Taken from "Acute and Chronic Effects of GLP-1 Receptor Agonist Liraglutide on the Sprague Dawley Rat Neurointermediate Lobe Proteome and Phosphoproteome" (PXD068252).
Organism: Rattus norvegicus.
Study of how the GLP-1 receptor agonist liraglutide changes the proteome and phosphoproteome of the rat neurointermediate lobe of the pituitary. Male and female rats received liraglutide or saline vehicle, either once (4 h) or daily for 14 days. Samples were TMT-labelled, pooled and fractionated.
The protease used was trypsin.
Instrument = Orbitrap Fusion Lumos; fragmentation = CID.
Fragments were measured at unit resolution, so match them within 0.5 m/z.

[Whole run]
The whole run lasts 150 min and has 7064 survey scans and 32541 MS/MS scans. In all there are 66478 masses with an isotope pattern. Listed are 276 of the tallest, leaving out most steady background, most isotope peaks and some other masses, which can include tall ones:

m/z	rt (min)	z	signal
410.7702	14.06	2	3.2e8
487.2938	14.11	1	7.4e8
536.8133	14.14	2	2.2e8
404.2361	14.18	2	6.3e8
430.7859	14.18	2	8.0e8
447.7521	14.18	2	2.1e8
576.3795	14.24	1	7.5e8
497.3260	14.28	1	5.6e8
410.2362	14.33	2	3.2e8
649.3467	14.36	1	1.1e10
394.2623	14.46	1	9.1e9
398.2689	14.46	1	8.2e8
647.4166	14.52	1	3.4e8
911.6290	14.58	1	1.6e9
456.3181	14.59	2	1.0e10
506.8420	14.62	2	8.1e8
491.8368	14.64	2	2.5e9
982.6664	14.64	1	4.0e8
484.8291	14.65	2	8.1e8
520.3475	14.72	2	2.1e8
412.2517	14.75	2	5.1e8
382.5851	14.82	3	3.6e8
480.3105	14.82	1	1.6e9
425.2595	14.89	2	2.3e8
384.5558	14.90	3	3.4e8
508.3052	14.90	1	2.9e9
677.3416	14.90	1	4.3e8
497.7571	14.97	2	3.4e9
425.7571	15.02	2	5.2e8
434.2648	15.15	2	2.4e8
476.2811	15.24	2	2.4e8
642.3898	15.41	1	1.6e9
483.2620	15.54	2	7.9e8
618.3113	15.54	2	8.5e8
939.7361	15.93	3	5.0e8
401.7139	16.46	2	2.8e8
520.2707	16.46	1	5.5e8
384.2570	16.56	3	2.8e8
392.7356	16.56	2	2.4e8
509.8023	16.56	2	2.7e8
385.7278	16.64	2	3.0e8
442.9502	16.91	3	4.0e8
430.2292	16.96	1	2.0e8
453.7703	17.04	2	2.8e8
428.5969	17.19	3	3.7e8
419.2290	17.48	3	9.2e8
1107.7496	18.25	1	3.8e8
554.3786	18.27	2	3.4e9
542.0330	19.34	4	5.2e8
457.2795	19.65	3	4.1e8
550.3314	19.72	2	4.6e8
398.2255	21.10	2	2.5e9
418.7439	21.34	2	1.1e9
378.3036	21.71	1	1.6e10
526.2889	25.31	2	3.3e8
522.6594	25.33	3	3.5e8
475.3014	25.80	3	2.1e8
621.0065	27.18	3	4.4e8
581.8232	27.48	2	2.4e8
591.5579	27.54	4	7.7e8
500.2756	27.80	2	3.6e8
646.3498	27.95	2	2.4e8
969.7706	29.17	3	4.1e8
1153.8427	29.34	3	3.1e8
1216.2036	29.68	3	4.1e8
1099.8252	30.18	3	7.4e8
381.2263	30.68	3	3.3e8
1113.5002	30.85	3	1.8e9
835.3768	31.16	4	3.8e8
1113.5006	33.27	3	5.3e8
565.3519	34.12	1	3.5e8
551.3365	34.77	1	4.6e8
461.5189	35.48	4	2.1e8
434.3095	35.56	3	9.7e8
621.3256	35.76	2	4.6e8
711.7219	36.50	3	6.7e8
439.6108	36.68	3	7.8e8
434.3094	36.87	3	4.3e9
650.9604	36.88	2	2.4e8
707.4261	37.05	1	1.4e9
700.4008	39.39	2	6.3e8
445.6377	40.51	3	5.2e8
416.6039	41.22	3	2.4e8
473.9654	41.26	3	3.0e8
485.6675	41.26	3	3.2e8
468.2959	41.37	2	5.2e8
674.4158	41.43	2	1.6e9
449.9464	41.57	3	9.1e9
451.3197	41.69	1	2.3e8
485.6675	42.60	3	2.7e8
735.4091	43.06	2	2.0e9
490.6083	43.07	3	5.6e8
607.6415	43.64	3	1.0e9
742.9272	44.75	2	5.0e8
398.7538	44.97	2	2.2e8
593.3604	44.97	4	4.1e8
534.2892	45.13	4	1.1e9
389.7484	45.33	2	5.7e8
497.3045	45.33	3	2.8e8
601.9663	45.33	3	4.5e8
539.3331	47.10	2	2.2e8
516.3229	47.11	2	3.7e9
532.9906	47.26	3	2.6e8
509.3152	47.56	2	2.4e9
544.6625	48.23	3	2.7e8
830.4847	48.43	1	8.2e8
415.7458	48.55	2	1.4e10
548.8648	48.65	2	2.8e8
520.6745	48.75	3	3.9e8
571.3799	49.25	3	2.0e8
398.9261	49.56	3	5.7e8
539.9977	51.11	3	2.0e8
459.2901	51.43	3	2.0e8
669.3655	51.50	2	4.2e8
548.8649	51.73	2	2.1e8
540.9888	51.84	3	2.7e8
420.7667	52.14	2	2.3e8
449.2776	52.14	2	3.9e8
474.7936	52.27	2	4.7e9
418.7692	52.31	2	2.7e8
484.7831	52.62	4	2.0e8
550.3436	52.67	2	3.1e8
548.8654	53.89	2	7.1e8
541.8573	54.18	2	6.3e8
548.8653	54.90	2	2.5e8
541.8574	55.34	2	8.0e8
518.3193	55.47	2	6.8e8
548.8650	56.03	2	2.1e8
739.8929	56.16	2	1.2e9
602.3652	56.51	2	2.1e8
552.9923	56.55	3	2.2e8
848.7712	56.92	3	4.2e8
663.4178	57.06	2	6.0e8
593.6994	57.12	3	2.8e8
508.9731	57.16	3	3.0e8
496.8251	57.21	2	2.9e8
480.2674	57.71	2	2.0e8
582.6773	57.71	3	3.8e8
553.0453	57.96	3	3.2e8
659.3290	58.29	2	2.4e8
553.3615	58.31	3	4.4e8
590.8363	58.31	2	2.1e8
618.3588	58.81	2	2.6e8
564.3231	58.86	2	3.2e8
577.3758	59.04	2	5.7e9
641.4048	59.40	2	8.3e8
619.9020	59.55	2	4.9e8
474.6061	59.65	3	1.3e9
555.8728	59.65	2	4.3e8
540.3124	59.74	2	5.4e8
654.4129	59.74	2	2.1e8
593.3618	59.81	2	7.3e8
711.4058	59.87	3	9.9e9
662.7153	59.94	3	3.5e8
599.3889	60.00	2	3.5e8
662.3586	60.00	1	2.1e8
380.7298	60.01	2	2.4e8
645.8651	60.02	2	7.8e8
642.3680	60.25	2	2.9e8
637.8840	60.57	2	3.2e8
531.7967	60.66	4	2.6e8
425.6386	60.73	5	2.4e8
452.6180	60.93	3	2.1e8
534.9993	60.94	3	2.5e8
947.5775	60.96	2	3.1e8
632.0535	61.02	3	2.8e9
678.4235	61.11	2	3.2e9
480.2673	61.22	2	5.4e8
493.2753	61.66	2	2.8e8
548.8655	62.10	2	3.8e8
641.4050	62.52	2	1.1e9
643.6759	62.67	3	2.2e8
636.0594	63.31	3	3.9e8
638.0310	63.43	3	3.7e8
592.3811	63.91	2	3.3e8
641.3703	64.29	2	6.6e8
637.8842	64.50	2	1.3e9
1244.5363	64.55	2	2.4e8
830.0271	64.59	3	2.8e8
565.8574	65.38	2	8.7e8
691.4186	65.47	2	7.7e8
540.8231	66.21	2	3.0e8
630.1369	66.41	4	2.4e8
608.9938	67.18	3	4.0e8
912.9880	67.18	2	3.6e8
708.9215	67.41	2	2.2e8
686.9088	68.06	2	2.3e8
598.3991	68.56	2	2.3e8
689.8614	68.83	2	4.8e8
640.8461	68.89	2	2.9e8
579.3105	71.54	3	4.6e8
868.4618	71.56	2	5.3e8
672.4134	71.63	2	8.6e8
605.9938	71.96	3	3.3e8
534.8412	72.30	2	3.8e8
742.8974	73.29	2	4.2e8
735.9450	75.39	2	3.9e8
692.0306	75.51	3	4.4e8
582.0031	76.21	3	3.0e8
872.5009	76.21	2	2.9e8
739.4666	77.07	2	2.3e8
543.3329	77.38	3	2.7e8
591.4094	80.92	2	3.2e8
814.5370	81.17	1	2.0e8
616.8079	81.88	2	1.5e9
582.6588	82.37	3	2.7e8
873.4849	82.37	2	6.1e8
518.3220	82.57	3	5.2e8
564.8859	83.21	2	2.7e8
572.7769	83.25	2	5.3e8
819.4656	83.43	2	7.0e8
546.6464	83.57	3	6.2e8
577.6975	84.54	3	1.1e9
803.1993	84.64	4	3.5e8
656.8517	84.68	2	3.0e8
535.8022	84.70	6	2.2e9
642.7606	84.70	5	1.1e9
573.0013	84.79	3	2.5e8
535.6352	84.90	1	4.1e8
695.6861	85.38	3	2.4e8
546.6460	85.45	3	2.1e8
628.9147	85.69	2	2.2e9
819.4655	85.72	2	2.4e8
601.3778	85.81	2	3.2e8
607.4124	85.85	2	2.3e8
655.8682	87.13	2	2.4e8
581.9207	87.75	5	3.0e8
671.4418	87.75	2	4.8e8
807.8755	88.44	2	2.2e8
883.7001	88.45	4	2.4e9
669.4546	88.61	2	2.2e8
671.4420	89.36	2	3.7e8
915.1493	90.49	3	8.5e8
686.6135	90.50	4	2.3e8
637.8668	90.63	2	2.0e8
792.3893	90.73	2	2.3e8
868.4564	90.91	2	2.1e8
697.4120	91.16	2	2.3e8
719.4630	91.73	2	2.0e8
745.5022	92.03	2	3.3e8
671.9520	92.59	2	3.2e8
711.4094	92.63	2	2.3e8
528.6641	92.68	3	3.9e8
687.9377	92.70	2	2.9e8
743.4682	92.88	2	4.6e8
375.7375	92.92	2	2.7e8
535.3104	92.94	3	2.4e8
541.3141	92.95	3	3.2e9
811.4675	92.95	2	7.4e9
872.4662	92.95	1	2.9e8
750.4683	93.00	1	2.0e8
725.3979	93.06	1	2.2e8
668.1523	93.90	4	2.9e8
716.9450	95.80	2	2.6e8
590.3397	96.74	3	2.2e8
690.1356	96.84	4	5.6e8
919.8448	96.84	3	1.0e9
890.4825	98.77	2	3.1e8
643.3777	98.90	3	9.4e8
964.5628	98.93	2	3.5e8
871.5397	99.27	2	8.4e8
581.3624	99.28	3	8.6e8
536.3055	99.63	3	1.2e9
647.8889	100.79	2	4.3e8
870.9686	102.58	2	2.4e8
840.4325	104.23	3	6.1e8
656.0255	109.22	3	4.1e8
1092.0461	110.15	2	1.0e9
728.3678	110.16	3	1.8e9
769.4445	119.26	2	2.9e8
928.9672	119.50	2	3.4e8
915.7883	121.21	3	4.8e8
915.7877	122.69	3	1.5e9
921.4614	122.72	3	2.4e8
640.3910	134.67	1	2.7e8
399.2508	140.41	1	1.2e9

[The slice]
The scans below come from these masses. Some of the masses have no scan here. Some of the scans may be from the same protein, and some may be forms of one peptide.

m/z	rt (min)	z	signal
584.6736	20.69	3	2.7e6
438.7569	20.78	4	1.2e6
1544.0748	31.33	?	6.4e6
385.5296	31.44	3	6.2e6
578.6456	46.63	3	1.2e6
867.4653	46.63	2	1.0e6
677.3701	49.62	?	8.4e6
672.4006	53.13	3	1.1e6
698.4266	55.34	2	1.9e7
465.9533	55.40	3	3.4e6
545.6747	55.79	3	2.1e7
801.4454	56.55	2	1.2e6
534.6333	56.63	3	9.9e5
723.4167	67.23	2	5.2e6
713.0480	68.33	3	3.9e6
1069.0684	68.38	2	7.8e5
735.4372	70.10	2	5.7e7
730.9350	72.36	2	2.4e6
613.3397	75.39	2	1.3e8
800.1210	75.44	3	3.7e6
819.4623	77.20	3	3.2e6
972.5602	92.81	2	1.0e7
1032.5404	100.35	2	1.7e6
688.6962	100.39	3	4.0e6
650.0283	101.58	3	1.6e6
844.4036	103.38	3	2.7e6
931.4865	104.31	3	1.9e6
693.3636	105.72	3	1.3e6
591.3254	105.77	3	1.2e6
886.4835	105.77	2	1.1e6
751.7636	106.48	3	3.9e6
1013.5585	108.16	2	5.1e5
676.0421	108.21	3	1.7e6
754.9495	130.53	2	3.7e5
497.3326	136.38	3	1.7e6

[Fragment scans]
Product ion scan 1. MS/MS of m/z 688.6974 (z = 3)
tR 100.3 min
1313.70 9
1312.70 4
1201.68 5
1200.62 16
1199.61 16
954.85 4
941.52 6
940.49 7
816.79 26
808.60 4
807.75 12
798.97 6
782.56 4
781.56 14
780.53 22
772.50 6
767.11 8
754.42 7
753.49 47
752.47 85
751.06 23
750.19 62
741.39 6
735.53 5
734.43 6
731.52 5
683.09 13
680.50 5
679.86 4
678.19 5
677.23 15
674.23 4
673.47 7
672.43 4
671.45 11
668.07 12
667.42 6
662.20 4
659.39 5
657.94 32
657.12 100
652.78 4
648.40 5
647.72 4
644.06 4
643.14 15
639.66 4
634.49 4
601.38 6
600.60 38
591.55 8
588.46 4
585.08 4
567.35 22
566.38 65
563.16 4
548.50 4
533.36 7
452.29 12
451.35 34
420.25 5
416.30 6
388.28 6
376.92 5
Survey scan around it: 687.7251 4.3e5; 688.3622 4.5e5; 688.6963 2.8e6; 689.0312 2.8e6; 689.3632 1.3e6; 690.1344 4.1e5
Ion assignments: 451.35: y1+, 566.38: y2+ or b3+, 591.55: b9-H2O++, 600.60: b9++, 643.14: y8++, 657.12: b10++, 667.42: b4+, 683.09: precursor-H2O+++, 734.43: y3-H2O+, 750.19: y10++ or b11++, 752.47: y3+, 753.49: y3+ iso1, 780.53: b5+, 781.56: b5+ iso1, 807.75: b12++, 940.49: b6+, 1199.61: b9+, 1312.70: b10+
Best candidate: [+304.2071]-FGGTIC[+57.0215]SGDIWDK[+304.2071] [99%]

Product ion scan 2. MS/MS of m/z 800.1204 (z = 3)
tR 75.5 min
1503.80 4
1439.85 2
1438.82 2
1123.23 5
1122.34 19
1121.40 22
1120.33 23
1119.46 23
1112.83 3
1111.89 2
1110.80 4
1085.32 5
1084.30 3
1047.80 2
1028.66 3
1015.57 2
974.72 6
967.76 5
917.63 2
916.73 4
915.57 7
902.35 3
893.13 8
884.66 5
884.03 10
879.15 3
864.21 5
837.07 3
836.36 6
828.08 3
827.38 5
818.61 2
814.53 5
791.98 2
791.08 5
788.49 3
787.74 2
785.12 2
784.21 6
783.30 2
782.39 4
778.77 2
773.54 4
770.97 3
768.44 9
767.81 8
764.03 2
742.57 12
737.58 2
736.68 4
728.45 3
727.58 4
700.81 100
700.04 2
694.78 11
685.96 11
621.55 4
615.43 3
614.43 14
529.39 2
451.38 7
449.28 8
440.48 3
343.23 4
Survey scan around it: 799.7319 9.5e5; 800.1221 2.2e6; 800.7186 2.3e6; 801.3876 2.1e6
Ion assignments: 451.38: y1+, 614.43: y2+, 615.43: y2+ iso1, 621.55: b6++, 685.96: b7++, 727.58: y3+, 742.57: b8++, 814.53: y4+, 884.03: b11-H2O++, 893.13: b11++, 915.57: y5+, 916.73: y5+ iso1, 967.76: y12++, 974.72: b12++, 1028.66: y6+, 1112.83: b5+
Best candidate: [+304.2071]-C[+57.0215]TGGK[+304.2071]EEITSIYK[+304.2071] [99%]

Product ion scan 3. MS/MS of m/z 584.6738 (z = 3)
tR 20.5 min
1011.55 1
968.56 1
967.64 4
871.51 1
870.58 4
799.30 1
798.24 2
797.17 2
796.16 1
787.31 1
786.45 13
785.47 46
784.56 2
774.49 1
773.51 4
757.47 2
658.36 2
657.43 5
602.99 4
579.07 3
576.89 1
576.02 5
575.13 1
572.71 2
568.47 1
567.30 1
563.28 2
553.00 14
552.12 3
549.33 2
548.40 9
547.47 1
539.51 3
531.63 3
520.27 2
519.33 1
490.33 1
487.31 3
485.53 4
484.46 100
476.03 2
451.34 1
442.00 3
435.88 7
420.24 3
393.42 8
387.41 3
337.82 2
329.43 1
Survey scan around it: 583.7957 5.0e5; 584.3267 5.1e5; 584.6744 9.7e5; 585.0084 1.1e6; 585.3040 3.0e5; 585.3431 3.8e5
Ion assignments: 387.41: y4++, 393.42: b4++, 435.88: y5++, 442.00: b5++, 484.46: y6++, 548.40: y2+, 549.33: y2+ iso1, 602.99: b8++, 657.43: b3+, 658.36: b3+ iso1, 773.51: y4+, 774.49: y4+ iso1, 785.47: b4+, 786.45: b4+ iso1, 870.58: y5+, 871.51: y5+ iso1, 967.64: y6+, 968.56: y6+ iso1
Best candidate: [+304.2071]-SQHQPPPQPK[+304.2071] [99%]

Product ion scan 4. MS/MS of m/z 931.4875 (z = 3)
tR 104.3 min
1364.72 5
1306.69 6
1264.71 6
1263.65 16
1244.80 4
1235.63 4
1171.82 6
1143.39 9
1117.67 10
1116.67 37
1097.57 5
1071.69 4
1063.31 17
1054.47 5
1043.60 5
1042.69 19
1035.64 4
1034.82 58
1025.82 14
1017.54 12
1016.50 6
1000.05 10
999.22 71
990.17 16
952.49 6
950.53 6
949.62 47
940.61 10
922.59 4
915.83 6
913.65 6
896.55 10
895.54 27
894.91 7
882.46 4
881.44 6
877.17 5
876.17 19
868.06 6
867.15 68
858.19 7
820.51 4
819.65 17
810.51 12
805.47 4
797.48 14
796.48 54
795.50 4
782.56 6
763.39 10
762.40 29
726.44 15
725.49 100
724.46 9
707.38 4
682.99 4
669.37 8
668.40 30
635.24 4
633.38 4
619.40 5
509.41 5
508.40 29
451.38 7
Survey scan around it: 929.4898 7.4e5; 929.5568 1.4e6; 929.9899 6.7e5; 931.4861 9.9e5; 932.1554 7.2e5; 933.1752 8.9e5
Ion assignments: 451.38: y1+, 508.40: y2+, 509.41: y2+ iso1, 633.38: b4+, 668.40: y3+, 669.37: y3+ iso1, 682.99: b11++, 707.38: y4-H2O+, 725.49: y4+, 726.44: y4+ iso1, 762.40: b5+, 763.39: b5+ iso1, 796.48: y5+, 797.48: y5+ iso1, 810.51: b14-H2O++, 819.65: b14++, 867.15: b15-H2O++, 876.17: b15++, 895.54: y6+, 896.55: y6+ iso1, 940.61: b16-H2O++, 949.62: b16++, 990.17: b17-H2O++, 999.22: b17++, 1017.54: b8+, 1025.82: b18-H2O++, 1034.82: b18++, 1042.69: y7+, 1043.60: y7+ iso1, 1063.31: b19++, 1116.67: b9+, 1117.67: b9+ iso1, 1143.39: b20++, 1171.82: b21++, 1263.65: b10+, 1264.71: b10+ iso1, 1364.72: b11+
Best candidate: [+304.2071]-PGSSEPSAVFTGDTLFVAGC[+57.0215]GK[+304.2071] [99%]

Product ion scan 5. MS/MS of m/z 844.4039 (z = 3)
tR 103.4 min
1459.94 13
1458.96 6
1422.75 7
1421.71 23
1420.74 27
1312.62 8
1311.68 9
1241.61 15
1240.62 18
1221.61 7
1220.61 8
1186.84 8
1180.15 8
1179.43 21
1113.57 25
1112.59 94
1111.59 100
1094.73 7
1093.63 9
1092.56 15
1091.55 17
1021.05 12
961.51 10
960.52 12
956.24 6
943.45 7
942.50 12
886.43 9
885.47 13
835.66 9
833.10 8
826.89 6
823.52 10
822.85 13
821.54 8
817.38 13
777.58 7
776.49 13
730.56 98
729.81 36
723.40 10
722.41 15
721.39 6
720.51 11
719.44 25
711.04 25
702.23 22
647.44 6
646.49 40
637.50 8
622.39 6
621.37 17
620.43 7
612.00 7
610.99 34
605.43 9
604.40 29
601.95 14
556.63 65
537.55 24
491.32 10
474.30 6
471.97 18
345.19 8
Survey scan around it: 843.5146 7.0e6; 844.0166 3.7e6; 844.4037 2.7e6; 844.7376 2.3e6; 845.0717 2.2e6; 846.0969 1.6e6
Ion assignments: 345.19: y3+, 474.30: y4+, 491.32: b2+, 556.63: y9++, 604.40: b3+, 605.43: b3+ iso1, 610.99: b9++, 621.37: y5+, 622.39: y5+ iso1, 637.50: b10-H2O++, 646.49: b10++, 711.04: b11++, 719.44: b4+, 720.51: b4+ iso1, 722.41: y6+, 776.49: b5+, 777.58: b5+ iso1, 885.47: y7+, 886.43: y7+ iso1, 942.50: b7-H2O+, 943.45: b7-H2O+ iso1, 960.52: b7+, 1021.05: y18++, 1091.55: b8+, 1092.56: b8+ iso1, 1111.59: y9+, 1179.43: b19++, 1220.61: b9+, 1221.61: b9+ iso1, 1240.62: y10+, 1241.61: y10+ iso1, 1311.68: y11+, 1312.62: y11+ iso1, 1420.74: b11+, 1421.71: b11+ iso1
Best candidate: [+304.2071]-DALDGPSMEAEPEYTFEGLR [99%]

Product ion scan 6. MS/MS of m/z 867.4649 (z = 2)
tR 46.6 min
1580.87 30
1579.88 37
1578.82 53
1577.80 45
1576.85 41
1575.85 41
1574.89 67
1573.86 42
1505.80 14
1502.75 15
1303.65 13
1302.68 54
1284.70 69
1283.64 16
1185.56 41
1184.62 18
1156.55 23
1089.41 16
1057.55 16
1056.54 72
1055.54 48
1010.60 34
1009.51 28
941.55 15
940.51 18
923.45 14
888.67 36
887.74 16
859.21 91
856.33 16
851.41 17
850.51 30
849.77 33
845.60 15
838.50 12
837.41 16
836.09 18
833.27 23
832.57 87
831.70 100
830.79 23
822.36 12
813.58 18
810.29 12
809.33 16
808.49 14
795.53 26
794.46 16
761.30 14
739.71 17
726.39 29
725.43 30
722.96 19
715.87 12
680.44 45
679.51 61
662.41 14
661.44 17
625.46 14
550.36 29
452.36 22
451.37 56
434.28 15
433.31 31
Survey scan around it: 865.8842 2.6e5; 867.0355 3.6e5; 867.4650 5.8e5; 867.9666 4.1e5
Ion assignments: 433.31: b1+, 451.37: y1+, 452.36: y1+ iso1, 550.36: y2+, 661.44: y3-H2O+, 679.51: y3+, 725.43: b3+, 794.46: y4+ or b4-H2O+, 795.53: b4-NH3+, 923.45: b5-NH3+, 940.51: b5+, 1009.51: y6+, 1055.54: b6+, 1156.55: a7+, 1184.62: b7+, 1283.64: b8+
Best candidate: [+304.2071]-QYESQDEVK[+304.2071] [99%]

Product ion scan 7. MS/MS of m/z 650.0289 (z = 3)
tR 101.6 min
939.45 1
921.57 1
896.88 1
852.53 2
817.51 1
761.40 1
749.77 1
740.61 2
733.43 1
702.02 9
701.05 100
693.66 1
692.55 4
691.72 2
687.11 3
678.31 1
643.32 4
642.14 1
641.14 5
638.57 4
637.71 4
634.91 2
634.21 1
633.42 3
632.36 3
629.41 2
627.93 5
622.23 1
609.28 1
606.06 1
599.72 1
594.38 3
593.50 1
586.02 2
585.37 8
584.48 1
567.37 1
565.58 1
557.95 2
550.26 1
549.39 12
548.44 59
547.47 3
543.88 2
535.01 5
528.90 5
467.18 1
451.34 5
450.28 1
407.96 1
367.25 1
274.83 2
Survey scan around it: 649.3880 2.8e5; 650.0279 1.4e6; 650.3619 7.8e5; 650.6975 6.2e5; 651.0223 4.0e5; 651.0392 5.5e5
Ion assignments: 274.83: y2++, 451.34: y1+, 535.01: b7-H2O++, 543.88: b7++, 548.44: y2+, 549.39: y2+ iso1, 585.37: b8-H2O++, 594.38: b8++, 701.05: b10++
Best candidate: [+304.2071]-DFGDLSFTNVPK[+304.2071] [99%]

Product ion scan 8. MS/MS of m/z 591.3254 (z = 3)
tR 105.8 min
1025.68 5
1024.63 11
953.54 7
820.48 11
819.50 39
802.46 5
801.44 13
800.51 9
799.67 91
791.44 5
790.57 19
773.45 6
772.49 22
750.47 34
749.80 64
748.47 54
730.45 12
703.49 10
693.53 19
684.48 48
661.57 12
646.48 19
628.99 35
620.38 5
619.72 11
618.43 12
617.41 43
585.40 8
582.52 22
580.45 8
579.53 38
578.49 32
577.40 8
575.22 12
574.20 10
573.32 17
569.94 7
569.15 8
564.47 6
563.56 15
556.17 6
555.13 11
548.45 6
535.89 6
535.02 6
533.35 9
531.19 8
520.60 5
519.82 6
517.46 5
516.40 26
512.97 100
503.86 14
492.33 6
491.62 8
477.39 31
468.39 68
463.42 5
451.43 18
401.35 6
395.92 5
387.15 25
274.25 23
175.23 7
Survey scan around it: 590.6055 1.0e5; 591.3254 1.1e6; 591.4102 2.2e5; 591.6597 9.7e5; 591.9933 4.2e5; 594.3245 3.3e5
Ion assignments: 175.23: y1+, 274.25: y2+, 401.35: y7-H2O++, 468.39: b6-H2O++, 477.39: b6++, 491.62: y8++, 503.86: b7-H2O++, 512.97: b7++, 516.40: y4+, 517.46: y4+ iso1, 533.35: b2+, 578.49: b8++, 585.40: precursor-H2O+++, 617.41: y5+, 628.99: b9++, 646.48: b3+, 684.48: b10-H2O++, 693.53: b10++, 703.49: b4+, 730.45: y6-H2O+, 748.47: y6+, 749.80: b11++, 772.49: b5-H2O+, 773.45: b5-H2O+ iso1, 790.57: b5+, 791.44: b5+ iso1, 799.67: b12++, 801.44: y7-H2O+, 819.50: y7+, 820.48: y7+ iso1, 953.54: b6+, 1024.63: b7+, 1025.68: b7+ iso1
Best candidate: [+304.2071]-DLIGSYAMTELVR [99%]

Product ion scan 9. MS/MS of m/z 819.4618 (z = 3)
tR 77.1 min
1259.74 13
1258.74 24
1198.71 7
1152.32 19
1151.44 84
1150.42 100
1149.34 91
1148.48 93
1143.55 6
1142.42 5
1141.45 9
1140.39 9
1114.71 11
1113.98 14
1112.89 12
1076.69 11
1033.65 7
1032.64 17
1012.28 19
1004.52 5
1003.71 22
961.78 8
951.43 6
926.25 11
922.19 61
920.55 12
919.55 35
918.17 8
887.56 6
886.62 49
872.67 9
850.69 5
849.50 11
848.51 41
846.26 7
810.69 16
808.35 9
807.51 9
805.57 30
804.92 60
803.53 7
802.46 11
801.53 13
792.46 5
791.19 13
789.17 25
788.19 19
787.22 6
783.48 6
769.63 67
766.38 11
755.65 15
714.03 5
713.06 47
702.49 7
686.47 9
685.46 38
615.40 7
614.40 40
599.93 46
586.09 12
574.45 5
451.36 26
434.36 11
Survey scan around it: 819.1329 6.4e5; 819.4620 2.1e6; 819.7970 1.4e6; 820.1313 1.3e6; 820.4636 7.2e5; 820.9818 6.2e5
Ion assignments: 434.36: b1+ or y1-NH3+, 451.36: y1+, 599.93: b5++, 614.40: y2+, 615.40: y2+ iso1, 685.46: y3+, 686.47: y3+ iso1, 713.06: b7++, 766.38: b4+, 769.63: b8++, 804.92: b9++, 846.26: y9++, 848.51: y4+, 849.50: y4+ iso1, 886.62: b10++, 919.55: y5+, 920.55: y5+ iso1, 922.19: b11++, 926.25: y10++, 961.78: y11++, 1003.71: b12++, 1012.28: y12++, 1032.64: y6+, 1033.65: y6+ iso1, 1198.71: b5+, 1258.74: y8+, 1259.74: y8+ iso1
Best candidate: [+304.2071]-ETAC[+57.0215]K[+304.2071]PEIAYAYK[+304.2071] [99%]

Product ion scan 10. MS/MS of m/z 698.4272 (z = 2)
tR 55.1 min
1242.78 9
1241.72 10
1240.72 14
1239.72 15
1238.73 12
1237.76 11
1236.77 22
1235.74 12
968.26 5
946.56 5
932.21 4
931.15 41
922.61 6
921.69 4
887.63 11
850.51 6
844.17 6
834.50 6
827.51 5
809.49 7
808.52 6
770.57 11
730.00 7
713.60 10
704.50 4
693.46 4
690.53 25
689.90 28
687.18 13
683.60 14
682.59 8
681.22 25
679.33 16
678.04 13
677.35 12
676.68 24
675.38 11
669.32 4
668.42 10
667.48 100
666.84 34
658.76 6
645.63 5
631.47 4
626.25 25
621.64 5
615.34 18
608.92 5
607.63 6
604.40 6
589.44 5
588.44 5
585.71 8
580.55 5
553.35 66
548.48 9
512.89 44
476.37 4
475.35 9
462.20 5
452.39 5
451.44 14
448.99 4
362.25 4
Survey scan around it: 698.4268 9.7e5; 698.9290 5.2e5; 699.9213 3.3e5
Ion assignments: 362.25: b1+, 451.44: y1+, 452.39: y1+ iso1, 475.35: b2+, 588.44: b3+, 675.38: y3-H2O+ or a4+, 693.46: y3+, 808.52: y4+, 921.69: y5+
Best candidate: [+304.2071]-GLIDNQK[+304.2071] [90%]

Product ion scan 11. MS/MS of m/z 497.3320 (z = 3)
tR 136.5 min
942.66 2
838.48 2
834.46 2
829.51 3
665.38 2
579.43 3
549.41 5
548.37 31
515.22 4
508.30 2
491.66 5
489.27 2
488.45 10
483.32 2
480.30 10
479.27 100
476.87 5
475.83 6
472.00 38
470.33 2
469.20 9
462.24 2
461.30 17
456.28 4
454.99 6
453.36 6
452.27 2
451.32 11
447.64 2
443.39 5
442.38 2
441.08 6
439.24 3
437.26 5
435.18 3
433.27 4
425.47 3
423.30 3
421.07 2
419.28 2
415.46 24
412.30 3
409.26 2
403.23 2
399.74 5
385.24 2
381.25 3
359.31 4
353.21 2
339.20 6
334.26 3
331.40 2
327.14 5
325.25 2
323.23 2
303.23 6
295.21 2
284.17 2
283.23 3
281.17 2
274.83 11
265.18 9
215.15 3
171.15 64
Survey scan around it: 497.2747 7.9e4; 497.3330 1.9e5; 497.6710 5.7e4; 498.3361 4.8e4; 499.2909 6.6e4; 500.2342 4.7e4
Ion assignments: 274.83: b2++ or y2++, 415.46: y5++, 451.32: y1+, 452.27: y1+ iso1, 461.30: b1+, 462.24: b1+ iso1, 472.00: y6++ or b6++, 548.37: y2+ or b2+, 829.51: y5+
Best candidate: [+304.2071]-RSLLPAPK[+304.2071] [50%]; anything else [50%]

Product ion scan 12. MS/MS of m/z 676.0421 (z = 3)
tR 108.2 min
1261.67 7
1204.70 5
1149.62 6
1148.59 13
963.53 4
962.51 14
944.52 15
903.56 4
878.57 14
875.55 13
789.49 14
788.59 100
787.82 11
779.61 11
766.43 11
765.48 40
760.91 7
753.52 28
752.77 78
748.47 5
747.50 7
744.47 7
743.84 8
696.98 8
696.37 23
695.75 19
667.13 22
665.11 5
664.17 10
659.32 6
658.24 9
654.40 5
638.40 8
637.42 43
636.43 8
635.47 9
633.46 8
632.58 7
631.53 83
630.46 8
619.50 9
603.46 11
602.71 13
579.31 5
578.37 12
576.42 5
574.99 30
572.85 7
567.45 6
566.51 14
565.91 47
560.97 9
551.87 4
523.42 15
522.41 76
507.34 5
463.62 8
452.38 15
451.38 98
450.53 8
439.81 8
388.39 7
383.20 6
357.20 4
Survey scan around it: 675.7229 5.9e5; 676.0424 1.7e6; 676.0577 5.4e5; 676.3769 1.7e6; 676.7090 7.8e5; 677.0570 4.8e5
Ion assignments: 439.81: y5++, 451.38: y1+, 452.38: y1+ iso1, 522.41: y2+, 523.42: y2+ iso1, 565.91: b8-H2O++, 574.99: b8++, 576.42: y7++, 578.37: b3+, 579.31: b3+ iso1, 631.53: b9++, 637.42: y3+, 638.40: y3+ iso1, 695.75: b10++, 743.84: b11-H2O++, 747.50: y4-H2O+, 752.77: b11++, 765.48: y4+, 766.43: y4+ iso1, 779.61: b12-H2O++, 788.59: b12++, 875.55: b6+, 878.57: y5+, 944.52: b7-H2O+, 962.51: b7+, 963.53: b7+ iso1, 1148.59: b8+, 1149.62: b8+ iso1, 1261.67: b9+
Best candidate: [+304.2071]-SADPLSSWLQDAK[+304.2071] [99%]

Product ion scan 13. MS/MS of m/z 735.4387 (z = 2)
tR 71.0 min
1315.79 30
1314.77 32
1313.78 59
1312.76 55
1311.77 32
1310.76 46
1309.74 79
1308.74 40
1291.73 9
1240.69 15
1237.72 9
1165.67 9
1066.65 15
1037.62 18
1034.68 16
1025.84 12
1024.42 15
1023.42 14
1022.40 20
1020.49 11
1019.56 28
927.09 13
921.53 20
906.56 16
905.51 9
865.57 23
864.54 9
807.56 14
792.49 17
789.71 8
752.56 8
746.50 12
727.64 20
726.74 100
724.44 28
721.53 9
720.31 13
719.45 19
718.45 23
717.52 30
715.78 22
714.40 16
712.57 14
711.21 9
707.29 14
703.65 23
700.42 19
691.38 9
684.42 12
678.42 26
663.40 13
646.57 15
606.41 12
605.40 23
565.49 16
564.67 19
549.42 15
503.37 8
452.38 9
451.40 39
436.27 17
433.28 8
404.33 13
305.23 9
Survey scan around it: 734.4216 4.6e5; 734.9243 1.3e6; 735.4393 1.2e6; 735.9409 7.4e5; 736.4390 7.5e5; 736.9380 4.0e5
Ion assignments: 404.33: y4++, 433.28: y1-H2O+, 436.27: b1+, 451.40: y1+, 452.38: y1+ iso1, 549.42: b2+, 663.40: b3+, 678.42: y3+, 726.74: precursor-H2O++, 792.49: b4+, 807.56: y4+, 906.56: b5+, 921.53: y5+, 1019.56: b6+, 1020.49: b6+ iso1, 1034.68: y6+
Best candidate: [+304.2071]-MINENLK[+304.2071] [99%]

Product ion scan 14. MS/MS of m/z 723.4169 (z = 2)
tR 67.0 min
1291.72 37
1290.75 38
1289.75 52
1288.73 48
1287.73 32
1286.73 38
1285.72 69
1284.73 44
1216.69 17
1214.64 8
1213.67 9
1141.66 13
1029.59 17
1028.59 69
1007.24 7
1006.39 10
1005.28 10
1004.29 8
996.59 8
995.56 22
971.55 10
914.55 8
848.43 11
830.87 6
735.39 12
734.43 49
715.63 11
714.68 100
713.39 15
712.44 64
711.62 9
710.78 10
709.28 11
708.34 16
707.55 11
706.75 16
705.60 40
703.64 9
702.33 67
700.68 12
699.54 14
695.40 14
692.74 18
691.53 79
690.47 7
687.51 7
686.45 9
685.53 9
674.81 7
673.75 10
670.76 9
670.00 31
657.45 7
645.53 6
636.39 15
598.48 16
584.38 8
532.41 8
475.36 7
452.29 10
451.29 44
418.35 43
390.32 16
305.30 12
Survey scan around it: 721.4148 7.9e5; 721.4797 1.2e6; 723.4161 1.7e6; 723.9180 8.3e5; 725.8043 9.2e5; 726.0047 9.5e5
Ion assignments: 390.32: a1+, 418.35: b1+, 451.29: y1+, 452.29: y1+ iso1, 475.36: b2+, 532.41: b3+, 598.48: y2+, 695.40: y3-NH3+, 712.44: y3+, 713.39: y3+ iso1, 714.68: precursor-H2O++, 734.43: b5+, 735.39: b5+ iso1, 848.43: b6+, 914.55: y5+, 971.55: y6+, 995.56: b7+, 996.59: b7+ iso1, 1028.59: y7+, 1029.59: y7+ iso1
Best candidate: [+304.2071]-LGGSDNFK[+304.2071] [50%]; [+304.2071]-IGGSDNFK[+304.2071] [50%]

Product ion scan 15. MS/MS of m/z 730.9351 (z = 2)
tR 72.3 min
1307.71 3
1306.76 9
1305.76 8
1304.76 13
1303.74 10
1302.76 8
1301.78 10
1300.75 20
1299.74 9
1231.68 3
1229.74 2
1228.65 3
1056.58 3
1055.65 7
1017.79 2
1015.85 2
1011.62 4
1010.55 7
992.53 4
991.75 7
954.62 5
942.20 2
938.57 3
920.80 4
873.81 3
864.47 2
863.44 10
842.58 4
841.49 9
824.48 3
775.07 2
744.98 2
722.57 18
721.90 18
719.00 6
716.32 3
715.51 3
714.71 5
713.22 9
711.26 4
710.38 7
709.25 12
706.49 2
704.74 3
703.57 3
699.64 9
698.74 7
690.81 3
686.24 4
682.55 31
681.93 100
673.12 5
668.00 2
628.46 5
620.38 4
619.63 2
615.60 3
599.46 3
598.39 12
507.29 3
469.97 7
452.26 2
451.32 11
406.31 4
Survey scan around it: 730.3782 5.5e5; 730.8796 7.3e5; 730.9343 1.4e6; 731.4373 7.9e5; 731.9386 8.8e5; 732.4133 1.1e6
Ion assignments: 406.31: b1+, 451.32: y1+, 452.26: y1+ iso1, 507.29: b2+, 598.39: y2+, 599.46: y2+ iso1, 620.38: b3+, 706.49: a4+, 721.90: precursor-H2O++, 824.48: y4-NH3+, 841.49: y4+, 842.58: y4+ iso1, 863.44: b5+, 864.47: b5+ iso1, 954.62: y5+, 1010.55: b6+, 1011.62: b6+ iso1, 1055.65: y6+, 1056.58: y6+ iso1
Best candidate: [+304.2071]-TTLNEFK[+304.2071] [95%]

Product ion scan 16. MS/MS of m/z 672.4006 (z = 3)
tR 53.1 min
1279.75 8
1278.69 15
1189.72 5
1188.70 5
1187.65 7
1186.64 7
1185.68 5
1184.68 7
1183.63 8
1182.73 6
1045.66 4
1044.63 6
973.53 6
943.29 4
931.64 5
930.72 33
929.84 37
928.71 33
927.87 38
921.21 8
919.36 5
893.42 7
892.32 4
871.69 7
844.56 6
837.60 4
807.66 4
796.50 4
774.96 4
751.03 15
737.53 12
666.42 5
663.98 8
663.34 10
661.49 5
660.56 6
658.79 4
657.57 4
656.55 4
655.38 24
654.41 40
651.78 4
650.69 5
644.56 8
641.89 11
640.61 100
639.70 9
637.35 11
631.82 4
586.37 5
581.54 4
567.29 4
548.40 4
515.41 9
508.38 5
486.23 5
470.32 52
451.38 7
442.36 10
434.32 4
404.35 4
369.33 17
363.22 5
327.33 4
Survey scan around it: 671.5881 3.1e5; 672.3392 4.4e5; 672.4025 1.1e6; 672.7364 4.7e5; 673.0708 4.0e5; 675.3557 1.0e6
Ion assignments: 369.33: b1++, 515.41: y4+, 639.70: y11++, 644.56: y5+, 737.53: b1+, 751.03: b8++, 807.66: b9++, 844.56: y7+, 871.69: b10++, 921.21: b11++, 973.53: y8+, 1044.63: y9+, 1045.66: y9+ iso1, 1278.69: y11+, 1279.75: y11+ iso1
Best candidate: [+304.2071]-K[+304.2071]PHAESLELQVR [99%]

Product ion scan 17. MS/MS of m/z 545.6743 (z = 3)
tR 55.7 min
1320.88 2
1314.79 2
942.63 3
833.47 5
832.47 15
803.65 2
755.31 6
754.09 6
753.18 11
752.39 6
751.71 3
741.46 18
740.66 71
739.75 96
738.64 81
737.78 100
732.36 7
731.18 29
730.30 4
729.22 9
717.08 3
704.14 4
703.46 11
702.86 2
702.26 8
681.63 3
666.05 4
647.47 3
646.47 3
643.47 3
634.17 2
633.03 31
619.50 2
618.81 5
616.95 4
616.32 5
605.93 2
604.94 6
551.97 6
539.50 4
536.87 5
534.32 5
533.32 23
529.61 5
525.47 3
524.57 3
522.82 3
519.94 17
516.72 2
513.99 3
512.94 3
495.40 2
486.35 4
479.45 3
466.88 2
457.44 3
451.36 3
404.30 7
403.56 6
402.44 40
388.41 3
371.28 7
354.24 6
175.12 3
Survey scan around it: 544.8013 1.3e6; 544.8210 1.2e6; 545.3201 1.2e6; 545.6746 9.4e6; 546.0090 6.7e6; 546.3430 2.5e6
Ion assignments: 175.12: y1+, 354.24: y3-NH3+, 371.28: y3+, 402.44: y4++, 404.30: b1+, 466.88: y5++, 495.40: y6++, 533.32: b2+, 534.32: b2+ iso1, 551.97: y7++, 616.32: y8++, 633.03: b6++, 646.47: b3+, 681.63: b7++, 703.46: b4+, 731.18: b8++, 803.65: y4+, 832.47: b5+, 833.47: b5+ iso1
Best candidate: [+304.2071]-VELGEK[+304.2071]PVR [99%]

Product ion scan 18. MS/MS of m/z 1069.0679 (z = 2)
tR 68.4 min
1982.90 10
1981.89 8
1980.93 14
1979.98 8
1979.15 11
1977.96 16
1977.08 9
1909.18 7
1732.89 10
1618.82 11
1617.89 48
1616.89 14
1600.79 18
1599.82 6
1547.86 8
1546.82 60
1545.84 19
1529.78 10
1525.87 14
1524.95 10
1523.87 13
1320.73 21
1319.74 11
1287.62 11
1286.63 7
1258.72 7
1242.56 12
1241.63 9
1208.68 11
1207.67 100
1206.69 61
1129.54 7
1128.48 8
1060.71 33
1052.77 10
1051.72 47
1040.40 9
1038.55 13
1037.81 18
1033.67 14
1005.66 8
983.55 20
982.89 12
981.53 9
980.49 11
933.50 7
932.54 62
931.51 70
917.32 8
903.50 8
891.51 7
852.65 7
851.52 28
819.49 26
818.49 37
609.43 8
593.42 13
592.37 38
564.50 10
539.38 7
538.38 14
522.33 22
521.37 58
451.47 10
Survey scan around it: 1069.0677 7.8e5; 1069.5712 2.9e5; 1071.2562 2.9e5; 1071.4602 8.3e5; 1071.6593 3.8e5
Ion assignments: 451.47: y1+, 521.37: b2+, 522.33: b2+ iso1, 538.38: y2+, 564.50: a3+, 592.37: b3+, 593.42: b3+ iso1, 609.43: y3+, 818.49: b5+, 851.52: y5+, 852.65: y5+ iso1, 903.50: a6+, 931.51: b6+, 980.49: y6+, 981.53: y6+ iso1, 1206.69: y8+, 1258.72: a9+, 1286.63: b9+, 1319.74: y9+, 1545.84: y11+, 1616.89: y12+
Best candidate: [+304.2071]-TDAPELPEENQASK[+304.2071] [99%]

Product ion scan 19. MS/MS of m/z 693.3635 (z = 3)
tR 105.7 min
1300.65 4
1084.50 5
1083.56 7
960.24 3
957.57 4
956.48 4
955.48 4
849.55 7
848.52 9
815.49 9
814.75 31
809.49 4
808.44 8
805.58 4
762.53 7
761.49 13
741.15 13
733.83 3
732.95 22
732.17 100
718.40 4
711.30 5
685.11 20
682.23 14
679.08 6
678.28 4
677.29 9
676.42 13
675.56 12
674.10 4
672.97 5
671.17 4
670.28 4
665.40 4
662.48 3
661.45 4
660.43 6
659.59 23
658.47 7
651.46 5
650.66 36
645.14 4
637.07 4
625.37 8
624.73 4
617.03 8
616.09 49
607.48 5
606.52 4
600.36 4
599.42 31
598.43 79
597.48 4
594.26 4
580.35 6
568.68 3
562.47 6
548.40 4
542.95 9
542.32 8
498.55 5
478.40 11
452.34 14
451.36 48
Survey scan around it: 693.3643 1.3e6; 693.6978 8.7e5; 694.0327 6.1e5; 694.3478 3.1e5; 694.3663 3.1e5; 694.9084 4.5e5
Ion assignments: 451.36: y1+, 452.34: y1+ iso1, 478.40: b6++, 542.32: b7++, 562.47: y6++, 594.26: b3+, 598.43: y2+, 599.42: y2+ iso1, 616.09: b8++, 650.66: b9-H2O++, 659.59: b9++, 665.40: a4+, 676.42: b4-NH3+, 732.17: b10-H2O++, 741.15: b10++, 761.49: y3+, 762.53: y3+ iso1, 808.44: b5+, 809.49: b5+ iso1, 814.75: b11++, 848.52: y4+, 849.55: y4+ iso1, 955.48: b6+, 1083.56: b7+, 1084.50: b7+ iso1, 1300.65: b9-NH3+
Best candidate: [+304.2071]-DSSVDFQFSYFK[+304.2071] [99%]

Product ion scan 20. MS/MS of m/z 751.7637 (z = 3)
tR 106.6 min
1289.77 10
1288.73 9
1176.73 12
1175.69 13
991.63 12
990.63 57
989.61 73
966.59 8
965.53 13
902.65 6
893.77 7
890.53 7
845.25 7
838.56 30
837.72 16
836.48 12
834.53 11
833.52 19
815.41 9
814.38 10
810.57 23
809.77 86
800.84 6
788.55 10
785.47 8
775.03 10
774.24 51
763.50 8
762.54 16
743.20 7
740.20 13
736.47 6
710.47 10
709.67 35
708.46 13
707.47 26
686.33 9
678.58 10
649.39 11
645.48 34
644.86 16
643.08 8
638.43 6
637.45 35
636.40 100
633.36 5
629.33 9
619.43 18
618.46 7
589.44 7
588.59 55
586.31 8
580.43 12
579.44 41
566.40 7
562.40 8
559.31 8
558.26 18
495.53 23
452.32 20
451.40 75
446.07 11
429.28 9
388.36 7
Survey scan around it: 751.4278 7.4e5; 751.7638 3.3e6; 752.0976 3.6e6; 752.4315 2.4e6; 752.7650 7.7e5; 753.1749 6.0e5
Ion assignments: 451.40: y1+, 452.32: y1+ iso1, 495.53: b8++, 562.40: y2-NH3+, 579.44: y2+, 580.43: y2+ iso1, 588.59: b9++, 618.46: y3-H2O+, 619.43: y3-NH3+, 636.40: y3+, 637.45: y3+ iso1, 644.86: b10++, 649.39: b4+, 707.47: y4+, 708.46: y4+ iso1, 709.67: b11++, 762.54: b5+, 763.50: b5+ iso1, 774.24: b12++, 809.77: b13++, 833.52: b6+, 834.53: b6+ iso1, 836.48: y5+, 890.53: b7+, 965.53: y6+, 966.59: y6+ iso1, 989.61: b8+, 990.63: b8+ iso1, 1175.69: b9+, 1176.73: b9+ iso1, 1288.73: b10+
Best candidate: [+304.2071]-GTSVIAGVWLEEAGQK[+304.2071] [99%]

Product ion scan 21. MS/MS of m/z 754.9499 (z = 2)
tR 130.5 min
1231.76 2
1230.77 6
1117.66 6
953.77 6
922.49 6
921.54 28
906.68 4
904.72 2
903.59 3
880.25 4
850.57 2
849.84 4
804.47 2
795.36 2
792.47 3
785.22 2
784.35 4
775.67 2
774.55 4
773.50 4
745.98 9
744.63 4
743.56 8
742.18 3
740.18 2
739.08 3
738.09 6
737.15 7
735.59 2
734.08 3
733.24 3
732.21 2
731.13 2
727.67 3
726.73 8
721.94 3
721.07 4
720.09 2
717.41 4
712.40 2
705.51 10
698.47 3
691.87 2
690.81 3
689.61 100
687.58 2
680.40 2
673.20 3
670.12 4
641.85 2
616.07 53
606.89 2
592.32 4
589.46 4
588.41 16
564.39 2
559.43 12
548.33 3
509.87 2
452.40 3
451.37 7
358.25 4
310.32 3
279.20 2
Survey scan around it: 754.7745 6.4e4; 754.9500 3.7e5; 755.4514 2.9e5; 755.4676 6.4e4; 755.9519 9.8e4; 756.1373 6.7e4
Ion assignments: 279.20: y2+, 564.39: a3+, 588.41: y5+, 589.46: y5+ iso1, 592.32: b3+, 705.51: b4+, 717.41: y6+, 745.98: precursor-H2O++, 792.47: b5+, 804.47: y7+, 903.59: b6-H2O+, 904.72: b6-H2O+ iso1, 921.54: b6+, 922.49: b6+ iso1, 1230.77: b9+, 1231.76: b9+ iso1
Best candidate: [+304.2071]-STVLSEPVLFL [98%]

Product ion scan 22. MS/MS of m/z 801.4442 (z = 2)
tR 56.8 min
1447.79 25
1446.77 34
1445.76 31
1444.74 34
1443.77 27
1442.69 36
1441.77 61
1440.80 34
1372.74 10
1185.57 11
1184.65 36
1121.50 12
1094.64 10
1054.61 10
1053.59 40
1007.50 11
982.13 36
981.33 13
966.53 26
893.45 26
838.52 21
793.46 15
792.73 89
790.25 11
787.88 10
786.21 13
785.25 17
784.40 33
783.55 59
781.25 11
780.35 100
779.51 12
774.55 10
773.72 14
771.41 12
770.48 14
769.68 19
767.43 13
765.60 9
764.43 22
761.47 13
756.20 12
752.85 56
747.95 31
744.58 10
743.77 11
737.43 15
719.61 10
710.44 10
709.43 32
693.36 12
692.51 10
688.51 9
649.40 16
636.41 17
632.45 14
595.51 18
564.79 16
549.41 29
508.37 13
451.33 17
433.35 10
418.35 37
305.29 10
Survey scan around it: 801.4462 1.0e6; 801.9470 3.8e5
Ion assignments: 418.35: b1+, 433.35: y1-H2O+, 451.33: y1+, 508.37: y2+, 549.41: b2+, 595.51: y3+, 636.41: b3+, 692.51: y4-NH3+, 693.36: b4+, 709.43: y4+, 710.44: y4+ iso1, 764.43: b5+, 765.60: b5+ iso1, 792.73: precursor-H2O++, 838.52: y5+, 893.45: b6+, 966.53: y7+, 1007.50: b7+, 1053.59: y8+, 1054.61: y8+ iso1, 1094.64: b8+, 1184.65: y9+, 1185.57: y9+ iso1
Best candidate: [+304.2071]-LMSGAENSGK[+304.2071] [99%]

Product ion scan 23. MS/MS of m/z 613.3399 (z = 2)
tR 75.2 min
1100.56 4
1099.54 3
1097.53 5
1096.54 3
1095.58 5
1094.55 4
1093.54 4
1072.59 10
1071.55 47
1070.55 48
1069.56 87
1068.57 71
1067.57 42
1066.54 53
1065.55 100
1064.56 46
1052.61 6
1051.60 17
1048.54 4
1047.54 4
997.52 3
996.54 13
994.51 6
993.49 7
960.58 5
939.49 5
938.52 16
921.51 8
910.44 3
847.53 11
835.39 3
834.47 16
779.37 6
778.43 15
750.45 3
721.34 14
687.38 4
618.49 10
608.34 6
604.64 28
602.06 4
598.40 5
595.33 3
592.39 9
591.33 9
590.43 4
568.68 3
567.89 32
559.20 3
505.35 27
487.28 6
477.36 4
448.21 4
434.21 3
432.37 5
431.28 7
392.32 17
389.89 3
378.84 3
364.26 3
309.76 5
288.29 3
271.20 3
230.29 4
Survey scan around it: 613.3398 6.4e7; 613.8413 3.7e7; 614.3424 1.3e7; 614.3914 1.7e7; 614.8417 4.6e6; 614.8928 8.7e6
Ion assignments: 271.20: y2-NH3+, 288.29: y2+, 364.26: a1+, 392.32: b1+, 431.28: y3-NH3+, 448.21: y3+, 477.36: a2+, 487.28: b2-H2O+, 505.35: b2+, 590.43: a3+, 591.33: y4-NH3+, 604.64: precursor-H2O++, 608.34: y4+, 618.49: b3+, 721.34: y5+, 750.45: a4+, 778.43: b4+, 779.37: b4+ iso1, 834.47: y6+, 835.39: y6+ iso1, 938.52: b5+, 939.49: b5+ iso1, 1051.60: b6+, 1052.61: b6+ iso1
Best candidate: [+304.2071]-SILC[+57.0215]C[+57.0215]LR [99%]

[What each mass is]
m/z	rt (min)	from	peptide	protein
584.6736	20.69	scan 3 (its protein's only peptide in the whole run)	[+304.2071]-SQHQPPPQPK[+304.2071]	Paip1 (rests on one peptide)
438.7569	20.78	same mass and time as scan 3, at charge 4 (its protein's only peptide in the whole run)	[+304.2071]-SQHQPPPQPK[+304.2071]	Paip1 (rests on one peptide)
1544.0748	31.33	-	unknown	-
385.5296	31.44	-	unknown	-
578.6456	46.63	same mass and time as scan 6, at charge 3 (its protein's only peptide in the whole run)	[+304.2071]-QYESQDEVK[+304.2071]	Ift140 (rests on one peptide)
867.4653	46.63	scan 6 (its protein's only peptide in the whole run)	[+304.2071]-QYESQDEVK[+304.2071]	Ift140 (rests on one peptide)
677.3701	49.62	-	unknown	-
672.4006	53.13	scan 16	[+304.2071]-K[+304.2071]PHAESLELQVR	Esyt1
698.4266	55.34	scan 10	[+304.2071]-GLIDNQK[+304.2071]	Aldh3a1
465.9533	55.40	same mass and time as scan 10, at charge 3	[+304.2071]-GLIDNQK[+304.2071]	Aldh3a1
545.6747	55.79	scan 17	[+304.2071]-VELGEK[+304.2071]PVR	Esyt1
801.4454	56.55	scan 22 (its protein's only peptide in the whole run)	[+304.2071]-LMSGAENSGK[+304.2071]	Trip4 (rests on one peptide)
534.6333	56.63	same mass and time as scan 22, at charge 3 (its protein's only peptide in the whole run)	[+304.2071]-LMSGAENSGK[+304.2071]	Trip4 (rests on one peptide)
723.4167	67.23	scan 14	[+304.2071]-LGGSDNFK[+304.2071] (I or L uncertain)	Ptges3
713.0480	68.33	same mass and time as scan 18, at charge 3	[+304.2071]-TDAPELPEENQASK[+304.2071]	C5
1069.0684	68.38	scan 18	[+304.2071]-TDAPELPEENQASK[+304.2071]	C5
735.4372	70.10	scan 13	[+304.2071]-MINENLK[+304.2071]	Aldh3a1
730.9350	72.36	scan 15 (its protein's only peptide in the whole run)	[+304.2071]-TTLNEFK[+304.2071]	Riok3 (rests on one peptide)
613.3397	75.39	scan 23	[+304.2071]-SILC[+57.0215]C[+57.0215]LR	Ptges3
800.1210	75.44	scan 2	[+304.2071]-C[+57.0215]TGGK[+304.2071]EEITSIYK[+304.2071]	Pgap1
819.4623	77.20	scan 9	[+304.2071]-ETAC[+57.0215]K[+304.2071]PEIAYAYK[+304.2071]	C5
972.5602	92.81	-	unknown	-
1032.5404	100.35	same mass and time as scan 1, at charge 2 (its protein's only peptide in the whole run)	[+304.2071]-FGGTIC[+57.0215]SGDIWDK[+304.2071]	C8a (rests on one peptide)
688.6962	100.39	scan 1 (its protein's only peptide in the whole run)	[+304.2071]-FGGTIC[+57.0215]SGDIWDK[+304.2071]	C8a (rests on one peptide)
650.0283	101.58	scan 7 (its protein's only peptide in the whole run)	[+304.2071]-DFGDLSFTNVPK[+304.2071]	Arg2 (rests on one peptide)
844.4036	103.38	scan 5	[+304.2071]-DALDGPSMEAEPEYTFEGLR	Plec
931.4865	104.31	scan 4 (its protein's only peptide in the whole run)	[+304.2071]-PGSSEPSAVFTGDTLFVAGC[+57.0215]GK[+304.2071]	Hagh (rests on one peptide)
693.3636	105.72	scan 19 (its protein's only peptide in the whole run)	[+304.2071]-DSSVDFQFSYFK[+304.2071]	C9 (rests on one peptide)
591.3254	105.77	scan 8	[+304.2071]-DLIGSYAMTELVR	Arvcf
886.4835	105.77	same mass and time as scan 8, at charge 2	[+304.2071]-DLIGSYAMTELVR	Arvcf
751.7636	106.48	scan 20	[+304.2071]-GTSVIAGVWLEEAGQK[+304.2071]	Plec
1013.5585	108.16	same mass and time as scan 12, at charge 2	[+304.2071]-SADPLSSWLQDAK[+304.2071]	Plec
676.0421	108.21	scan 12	[+304.2071]-SADPLSSWLQDAK[+304.2071]	Plec
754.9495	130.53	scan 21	[+304.2071]-STVLSEPVLFL	Fahd1
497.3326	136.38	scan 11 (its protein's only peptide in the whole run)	[+304.2071]-RSLLPAPK[+304.2071] (uncertain)	RCG42745 (A6K191), if the peptide is right (rests on one peptide)

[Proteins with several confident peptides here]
- Scans 5, 12 and 20: 3 peptides of Plectin (Plec, P30427). These scans cover residues 1355-1367, 2771-2790 and 3162-3177 of its 4687 residues.
- Scans 9 and 18: 2 peptides of Complement C5 (C5, P08650). These scans cover residues 437-450 and 1554-1566 of its 1681 residues.
- Scans 10 and 13: 2 peptides of Aldehyde dehydrogenase, dimeric NADP-preferring (Aldh3a1, P11883). These scans cover residues 36-42 and 296-302 of its 453 residues.
- Scans 14 and 23: 2 peptides of Prostaglandin E synthase 3 (Ptges3, P83868). These scans cover residues 41-48 and 72-78 of its 160 residues.
- Scans 16 and 17: 2 peptides of Extended synaptotagmin-1 (Esyt1, Q9Z1X1). These scans cover residues 176-184 and 844-855 of its 1088 residues.